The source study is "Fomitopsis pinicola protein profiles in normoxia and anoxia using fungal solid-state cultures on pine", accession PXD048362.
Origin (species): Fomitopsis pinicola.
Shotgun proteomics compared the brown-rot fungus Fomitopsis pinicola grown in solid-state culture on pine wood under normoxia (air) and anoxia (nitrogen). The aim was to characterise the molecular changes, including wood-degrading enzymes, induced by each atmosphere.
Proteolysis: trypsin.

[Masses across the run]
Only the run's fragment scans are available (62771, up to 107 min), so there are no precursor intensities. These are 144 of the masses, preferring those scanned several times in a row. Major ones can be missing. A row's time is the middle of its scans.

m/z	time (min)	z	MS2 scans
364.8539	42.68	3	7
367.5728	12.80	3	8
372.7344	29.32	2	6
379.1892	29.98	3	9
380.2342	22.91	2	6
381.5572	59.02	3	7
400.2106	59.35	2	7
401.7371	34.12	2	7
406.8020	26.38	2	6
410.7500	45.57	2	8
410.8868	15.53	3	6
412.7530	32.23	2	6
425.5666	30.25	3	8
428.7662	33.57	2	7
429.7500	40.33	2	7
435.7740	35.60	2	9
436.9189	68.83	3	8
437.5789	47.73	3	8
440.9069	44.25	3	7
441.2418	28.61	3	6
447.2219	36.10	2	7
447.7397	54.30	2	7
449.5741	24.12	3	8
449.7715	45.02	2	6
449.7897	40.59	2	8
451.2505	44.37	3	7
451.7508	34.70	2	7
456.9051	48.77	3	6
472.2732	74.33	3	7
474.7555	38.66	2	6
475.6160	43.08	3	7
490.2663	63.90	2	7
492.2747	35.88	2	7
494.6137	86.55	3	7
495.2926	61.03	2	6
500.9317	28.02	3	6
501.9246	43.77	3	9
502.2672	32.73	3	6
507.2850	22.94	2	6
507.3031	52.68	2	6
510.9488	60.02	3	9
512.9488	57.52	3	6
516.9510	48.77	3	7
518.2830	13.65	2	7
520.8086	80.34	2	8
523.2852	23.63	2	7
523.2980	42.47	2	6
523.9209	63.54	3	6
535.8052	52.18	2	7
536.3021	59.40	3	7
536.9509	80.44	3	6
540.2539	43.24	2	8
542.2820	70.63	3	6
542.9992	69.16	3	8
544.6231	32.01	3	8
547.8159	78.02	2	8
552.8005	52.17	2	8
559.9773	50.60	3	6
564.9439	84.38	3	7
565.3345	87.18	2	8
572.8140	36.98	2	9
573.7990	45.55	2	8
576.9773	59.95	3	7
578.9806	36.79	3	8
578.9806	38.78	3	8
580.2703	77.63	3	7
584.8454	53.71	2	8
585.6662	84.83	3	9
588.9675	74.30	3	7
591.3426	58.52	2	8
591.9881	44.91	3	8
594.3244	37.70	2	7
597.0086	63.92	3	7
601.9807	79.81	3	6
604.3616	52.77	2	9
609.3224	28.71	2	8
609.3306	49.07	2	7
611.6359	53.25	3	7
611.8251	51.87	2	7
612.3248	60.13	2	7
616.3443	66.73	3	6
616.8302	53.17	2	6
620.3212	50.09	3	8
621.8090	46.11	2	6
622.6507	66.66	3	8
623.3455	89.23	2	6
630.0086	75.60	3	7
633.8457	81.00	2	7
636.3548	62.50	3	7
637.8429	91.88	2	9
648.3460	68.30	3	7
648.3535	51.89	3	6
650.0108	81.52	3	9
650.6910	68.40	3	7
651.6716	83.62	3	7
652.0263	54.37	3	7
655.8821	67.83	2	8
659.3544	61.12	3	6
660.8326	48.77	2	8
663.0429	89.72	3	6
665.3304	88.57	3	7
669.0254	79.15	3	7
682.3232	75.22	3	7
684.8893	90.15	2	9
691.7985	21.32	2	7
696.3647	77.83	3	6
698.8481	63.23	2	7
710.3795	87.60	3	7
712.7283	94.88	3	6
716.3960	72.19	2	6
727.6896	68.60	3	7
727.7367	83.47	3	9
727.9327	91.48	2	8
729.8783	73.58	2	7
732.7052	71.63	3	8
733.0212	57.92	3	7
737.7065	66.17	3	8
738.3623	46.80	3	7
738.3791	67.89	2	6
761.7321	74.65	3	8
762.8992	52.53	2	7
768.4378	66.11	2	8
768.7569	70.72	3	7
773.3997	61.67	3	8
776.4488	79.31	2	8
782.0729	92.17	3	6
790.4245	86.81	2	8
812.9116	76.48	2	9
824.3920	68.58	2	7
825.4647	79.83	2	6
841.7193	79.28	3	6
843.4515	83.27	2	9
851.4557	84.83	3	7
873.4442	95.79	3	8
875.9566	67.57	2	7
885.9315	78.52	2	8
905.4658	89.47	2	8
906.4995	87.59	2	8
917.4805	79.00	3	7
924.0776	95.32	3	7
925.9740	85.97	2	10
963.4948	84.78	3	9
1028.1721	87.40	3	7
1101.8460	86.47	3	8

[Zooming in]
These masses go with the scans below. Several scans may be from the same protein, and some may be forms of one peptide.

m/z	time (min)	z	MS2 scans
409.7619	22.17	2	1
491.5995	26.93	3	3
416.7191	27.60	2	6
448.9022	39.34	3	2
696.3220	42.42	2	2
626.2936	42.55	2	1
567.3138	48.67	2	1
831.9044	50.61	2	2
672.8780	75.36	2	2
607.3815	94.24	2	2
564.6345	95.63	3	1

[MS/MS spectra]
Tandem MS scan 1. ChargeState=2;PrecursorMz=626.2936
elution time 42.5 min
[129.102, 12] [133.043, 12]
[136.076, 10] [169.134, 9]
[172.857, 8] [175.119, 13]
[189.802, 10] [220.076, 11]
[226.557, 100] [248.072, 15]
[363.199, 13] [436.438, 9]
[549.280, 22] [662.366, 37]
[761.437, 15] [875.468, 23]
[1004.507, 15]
Shortlist:
- C(+57.02)SENVIWSTR (very strong, 99%)
From: Aldehyde dehydrogenase domain-containing protein (FOMPIDRAFT_1022465, S8EH06, Fomitopsis schrenkii)
Ions assigned: a1 (133.043); y1 (175.119); a2 (220.076); b2 (248.072); y3 (363.199); y4 (549.280); y5 (662.366); y6 (761.437); y7 (875.468); y8 (1004.507)

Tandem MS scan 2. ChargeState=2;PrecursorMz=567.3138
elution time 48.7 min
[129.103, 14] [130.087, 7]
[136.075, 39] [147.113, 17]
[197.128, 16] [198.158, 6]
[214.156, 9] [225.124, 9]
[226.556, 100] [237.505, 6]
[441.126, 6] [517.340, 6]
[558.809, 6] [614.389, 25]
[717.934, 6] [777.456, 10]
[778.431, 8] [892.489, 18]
Shortlist:
- QLDYPVASIK (very strong, 99%)
From: Aldehyde dehydrogenase domain-containing protein (FOMPIDRAFT_1022465, S8EH06, Fomitopsis schrenkii)
Ions assigned: y1-H2O (129.103); y1-NH3 (130.087); immonium Y (136.075); y1 (147.113); internal-PV (197.128); a2 (214.156); b2-NH3 (225.124); y5 (517.340); p-NH3 2+ (558.809); y6 (614.389); y7 (777.456); y8 (892.489)

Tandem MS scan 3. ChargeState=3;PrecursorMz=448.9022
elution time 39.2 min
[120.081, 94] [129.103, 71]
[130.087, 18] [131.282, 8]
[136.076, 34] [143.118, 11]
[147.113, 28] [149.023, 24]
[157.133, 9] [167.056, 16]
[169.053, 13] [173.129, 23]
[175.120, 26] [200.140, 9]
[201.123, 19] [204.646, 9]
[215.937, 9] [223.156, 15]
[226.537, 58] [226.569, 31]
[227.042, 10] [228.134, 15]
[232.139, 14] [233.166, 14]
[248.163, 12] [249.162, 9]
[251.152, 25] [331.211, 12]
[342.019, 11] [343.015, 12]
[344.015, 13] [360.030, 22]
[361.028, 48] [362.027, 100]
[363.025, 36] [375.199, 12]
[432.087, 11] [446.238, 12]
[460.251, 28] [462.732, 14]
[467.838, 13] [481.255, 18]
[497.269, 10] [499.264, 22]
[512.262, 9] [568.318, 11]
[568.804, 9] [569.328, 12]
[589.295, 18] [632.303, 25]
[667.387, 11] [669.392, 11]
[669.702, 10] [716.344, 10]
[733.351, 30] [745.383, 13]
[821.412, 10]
Shortlist:
- HITFIGSEEVGR (very strong, 99%)
From: Aldehyde dehydrogenase domain-containing protein (FOMPIDRAFT_1022465, S8EH06, Fomitopsis schrenkii)
Ions assigned: immonium F (120.081); y1 (175.120); a2 (223.156); y2 (232.139); b2 (251.152); y3 (331.211); y4 (460.251); b4-H2O (481.255); b4 (499.264); y5 (589.295); y7 (733.351)

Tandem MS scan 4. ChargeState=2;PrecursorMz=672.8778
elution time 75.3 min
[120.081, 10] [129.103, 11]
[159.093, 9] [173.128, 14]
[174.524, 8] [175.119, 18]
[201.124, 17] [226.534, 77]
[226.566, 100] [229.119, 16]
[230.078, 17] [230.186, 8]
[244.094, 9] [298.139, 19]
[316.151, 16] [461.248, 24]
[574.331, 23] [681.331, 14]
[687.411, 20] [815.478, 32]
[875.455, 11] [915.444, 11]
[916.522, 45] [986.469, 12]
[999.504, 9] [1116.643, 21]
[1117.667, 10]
Shortlist:
- IDSLTQLIQASR (very strong, 99%)
From: Aldehyde dehydrogenase domain-containing protein (FOMPIDRAFT_1022465, S8EH06, Fomitopsis schrenkii)
Ions assigned: y1 (175.119); a2 (201.124); b2 (229.119); b3-H2O (298.139); b3 (316.151); y4 (461.248); y5 (574.331); y6 (687.411); y7 (815.478); y8 (916.522); y10 (1116.643)

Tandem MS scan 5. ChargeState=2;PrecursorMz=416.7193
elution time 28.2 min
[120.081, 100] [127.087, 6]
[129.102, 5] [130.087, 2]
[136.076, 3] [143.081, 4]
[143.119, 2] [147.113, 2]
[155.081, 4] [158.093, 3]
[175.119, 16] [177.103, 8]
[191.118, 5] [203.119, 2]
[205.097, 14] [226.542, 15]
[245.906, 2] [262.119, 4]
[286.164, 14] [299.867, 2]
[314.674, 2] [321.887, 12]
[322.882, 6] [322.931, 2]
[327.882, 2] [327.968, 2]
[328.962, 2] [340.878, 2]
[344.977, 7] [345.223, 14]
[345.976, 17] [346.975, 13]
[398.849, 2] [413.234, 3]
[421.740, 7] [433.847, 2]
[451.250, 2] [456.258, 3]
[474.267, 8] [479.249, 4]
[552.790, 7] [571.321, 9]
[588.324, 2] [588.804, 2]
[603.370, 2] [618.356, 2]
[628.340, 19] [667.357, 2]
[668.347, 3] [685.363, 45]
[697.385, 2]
Shortlist:
- FGGPEGLR (very strong, 99%)
From: Aldehyde dehydrogenase domain-containing protein (FOMPIDRAFT_1022465, S8EH06, Fomitopsis schrenkii)
Ions assigned: immonium F (120.081); internal-GP-CO (127.087); internal-GP (155.081); y1-NH3 (158.093); y1 (175.119); a2 (177.103); b2 (205.097); b3 (262.119); y5 2+ (286.164); y6 2+ (314.674); y3 (345.223); y4-H2O (456.258); y4 (474.267); y5 (571.321); y6 (628.340); y7-H2O (667.357); y7 (685.363)

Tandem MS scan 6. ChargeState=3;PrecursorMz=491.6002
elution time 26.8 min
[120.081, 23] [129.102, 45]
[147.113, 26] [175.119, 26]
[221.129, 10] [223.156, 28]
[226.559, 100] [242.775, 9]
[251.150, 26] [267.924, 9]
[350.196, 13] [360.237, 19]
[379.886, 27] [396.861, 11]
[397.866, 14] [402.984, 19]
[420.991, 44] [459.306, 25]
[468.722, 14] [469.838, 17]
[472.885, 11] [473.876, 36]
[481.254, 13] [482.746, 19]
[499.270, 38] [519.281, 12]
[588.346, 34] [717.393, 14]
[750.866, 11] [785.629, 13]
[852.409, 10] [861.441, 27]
Compared with scan 3, the neutral mass is about 128.09 Da heavier. The peaks in common include scan 3's b2 and b4. Moved by the same mass: that scan's y2 to 360.237 (y3 here), y3 to 459.306 (y4 here), y4 to 588.346 (y5 here), y5 to 717.393 (y6 here), y7 to 861.441 (y8 here).
Shortlist:
- HITFIGSEEVGRK (very strong, 99%)
From: Aldehyde dehydrogenase domain-containing protein (FOMPIDRAFT_1022465, S8EH06, Fomitopsis schrenkii)
Ions assigned: immonium F (120.081); y1-H2O (129.102); y1 (147.113); a2 (223.156); b2 (251.150); y6-H2O 2+ (350.196); y3 (360.237); y4 (459.306); b4-H2O (481.254); b4 (499.270); y5 (588.346); y6 (717.393); y8 (861.441)

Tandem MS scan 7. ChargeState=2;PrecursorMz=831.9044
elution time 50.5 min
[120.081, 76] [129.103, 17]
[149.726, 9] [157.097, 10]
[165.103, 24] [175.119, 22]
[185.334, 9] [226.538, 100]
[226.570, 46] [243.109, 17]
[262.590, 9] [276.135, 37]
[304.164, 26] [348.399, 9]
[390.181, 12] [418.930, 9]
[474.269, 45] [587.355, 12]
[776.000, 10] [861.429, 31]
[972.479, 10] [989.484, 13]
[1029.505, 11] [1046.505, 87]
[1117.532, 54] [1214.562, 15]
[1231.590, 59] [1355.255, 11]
Shortlist:
- GVFQNAGQNC(+57.02)IGIER (very strong, 99%)
From: Aldehyde dehydrogenase domain-containing protein (FOMPIDRAFT_1022465, S8EH06, Fomitopsis schrenkii)
Ions assigned: immonium F (120.081); a2 (129.103); b2 (157.097); y1 (175.119); internal-QN (243.109); internal-FQ (276.135); b3 (304.164); internal-FQN (390.181); y4 (474.269); y5 (587.355); y7 (861.429); y8 (989.484); y9 (1046.505); y10 (1117.532); y11-NH3 (1214.562); y11 (1231.590)

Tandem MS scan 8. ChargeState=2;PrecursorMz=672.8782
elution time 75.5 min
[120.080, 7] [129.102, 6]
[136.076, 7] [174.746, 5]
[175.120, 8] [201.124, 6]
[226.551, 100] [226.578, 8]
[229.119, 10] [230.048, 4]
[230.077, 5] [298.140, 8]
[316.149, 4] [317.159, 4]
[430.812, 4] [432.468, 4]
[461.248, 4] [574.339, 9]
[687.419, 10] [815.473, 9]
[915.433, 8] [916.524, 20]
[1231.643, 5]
Same precursor as scan 4 and at about the same time. The peaks in common include scan 4's b2, b3, y1, y4, y5, y6, y7 and y8.
Shortlist:
- IDSLTQLIQASR (very strong, 99%)
From: Aldehyde dehydrogenase domain-containing protein (FOMPIDRAFT_1022465, S8EH06, Fomitopsis schrenkii)
Ions assigned: y1 (175.120); a2 (201.124); b2 (229.119); b3-H2O (298.140); b3 (316.149); y4 (461.248); y5 (574.339); y6 (687.419); y7 (815.473); y8 (916.524)

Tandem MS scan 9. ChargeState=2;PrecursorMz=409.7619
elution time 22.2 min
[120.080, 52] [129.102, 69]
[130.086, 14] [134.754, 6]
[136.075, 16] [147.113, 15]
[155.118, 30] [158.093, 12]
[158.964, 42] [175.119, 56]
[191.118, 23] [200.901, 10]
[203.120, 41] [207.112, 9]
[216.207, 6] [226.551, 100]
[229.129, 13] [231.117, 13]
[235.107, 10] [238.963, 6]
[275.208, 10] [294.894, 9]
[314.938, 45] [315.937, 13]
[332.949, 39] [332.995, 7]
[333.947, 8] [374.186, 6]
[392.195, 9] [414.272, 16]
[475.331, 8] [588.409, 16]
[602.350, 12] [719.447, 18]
Shortlist:
- VMLSLKK (very strong, 98%)
From: Aldehyde dehydrogenase domain-containing protein (FOMPIDRAFT_1022465, S8EH06, Fomitopsis schrenkii)
Ions assigned: y1-H2O (129.102); y1-NH3 (130.086); y1 (147.113); a2 (203.120); b2 (231.117); y2 (275.208); y4 (475.331); y5 (588.409); y6 (719.447)

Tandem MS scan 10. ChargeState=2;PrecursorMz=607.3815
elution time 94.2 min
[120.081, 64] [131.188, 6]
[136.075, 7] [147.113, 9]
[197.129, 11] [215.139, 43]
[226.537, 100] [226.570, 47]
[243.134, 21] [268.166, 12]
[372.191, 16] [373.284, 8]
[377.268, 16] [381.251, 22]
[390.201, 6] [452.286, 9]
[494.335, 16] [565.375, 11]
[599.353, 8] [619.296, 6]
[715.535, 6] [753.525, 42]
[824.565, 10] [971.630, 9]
Shortlist:
- ELFAPVALIIK (very strong, 99%)
From: Aldehyde dehydrogenase domain-containing protein (FOMPIDRAFT_1022465, S8EH06, Fomitopsis schrenkii)
Ions assigned: immonium F (120.081); y1 (147.113); internal-PV (197.129); a2 (215.139); b2 (243.134); internal-APV (268.166); b3-H2O (372.191); y3 (373.284); y7 2+ (377.268); internal-PVAL (381.251); b3 (390.201); internal-PVALI (494.335); y7 (753.525); y8 (824.565); y9 (971.630)

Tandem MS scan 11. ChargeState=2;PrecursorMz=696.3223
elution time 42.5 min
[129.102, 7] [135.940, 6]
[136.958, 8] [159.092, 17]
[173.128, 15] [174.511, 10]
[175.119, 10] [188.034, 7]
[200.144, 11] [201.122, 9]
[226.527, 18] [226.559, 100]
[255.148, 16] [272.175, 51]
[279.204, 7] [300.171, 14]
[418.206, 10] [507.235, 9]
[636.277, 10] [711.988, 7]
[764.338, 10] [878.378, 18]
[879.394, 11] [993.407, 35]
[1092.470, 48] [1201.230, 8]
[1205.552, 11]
Shortlist:
- WLVDNQETC(+57.02)AR (very strong, 99%)
From: Aldehyde dehydrogenase domain-containing protein (FOMPIDRAFT_1022465, S8EH06, Fomitopsis schrenkii)
Ions assigned: immonium W (159.092); y1 (175.119); a2 (272.175); b2 (300.171); y4 (507.235); y5 (636.277); y6 (764.338); y7 (878.378); y8 (993.407); y9 (1092.470); y10 (1205.552)

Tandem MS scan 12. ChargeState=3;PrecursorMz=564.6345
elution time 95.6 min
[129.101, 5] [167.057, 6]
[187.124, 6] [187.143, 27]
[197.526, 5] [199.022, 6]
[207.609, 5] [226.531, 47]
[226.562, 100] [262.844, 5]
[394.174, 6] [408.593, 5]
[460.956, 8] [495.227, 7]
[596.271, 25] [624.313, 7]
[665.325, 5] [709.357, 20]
Shortlist:
- TLLDAALGEVLTTC(+57.02)SK (strong, 90%)
From: Aldehyde dehydrogenase domain-containing protein (FOMPIDRAFT_1022465, S8EH06, Fomitopsis schrenkii)
Ions assigned: y1-H2O (129.101); a2 (187.143); y3 (394.174); y4 (495.227); y5 (596.271); y6 (709.357)

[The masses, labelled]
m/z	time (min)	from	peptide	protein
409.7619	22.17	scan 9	VMLSLKK	Aldehyde dehydrogenase domain-containing protein (S8EH06)
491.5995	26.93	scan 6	HITFIGSEEVGRK	Aldehyde dehydrogenase domain-containing protein (S8EH06)
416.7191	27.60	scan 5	FGGPEGLR	Aldehyde dehydrogenase domain-containing protein (S8EH06)
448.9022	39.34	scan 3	HITFIGSEEVGR	Aldehyde dehydrogenase domain-containing protein (S8EH06)
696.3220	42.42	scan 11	WLVDNQETC(+57.02)AR	Aldehyde dehydrogenase domain-containing protein (S8EH06)
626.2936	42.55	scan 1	C(+57.02)SENVIWSTR	Aldehyde dehydrogenase domain-containing protein (S8EH06)
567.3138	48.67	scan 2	QLDYPVASIK	Aldehyde dehydrogenase domain-containing protein (S8EH06)
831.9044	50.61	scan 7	GVFQNAGQNC(+57.02)IGIER	Aldehyde dehydrogenase domain-containing protein (S8EH06)
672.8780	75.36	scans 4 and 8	IDSLTQLIQASR	Aldehyde dehydrogenase domain-containing protein (S8EH06)
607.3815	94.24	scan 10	ELFAPVALIIK	Aldehyde dehydrogenase domain-containing protein (S8EH06)
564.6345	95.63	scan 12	TLLDAALGEVLTTC(+57.02)SK	Aldehyde dehydrogenase domain-containing protein (S8EH06)

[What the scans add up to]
- Scans 1, 2, 3, 4, 5, 6, 7, 8, 9, 10, 11 and 12: 11 peptides of Aldehyde dehydrogenase domain-containing protein (FOMPIDRAFT_1022465, S8EH06, Fomitopsis schrenkii). These scans cover residues 130-147, 156-171, 240-249, 290-302, 342-356, 458-468, 537-544, 568-577 and 599-610 of its 611 residues.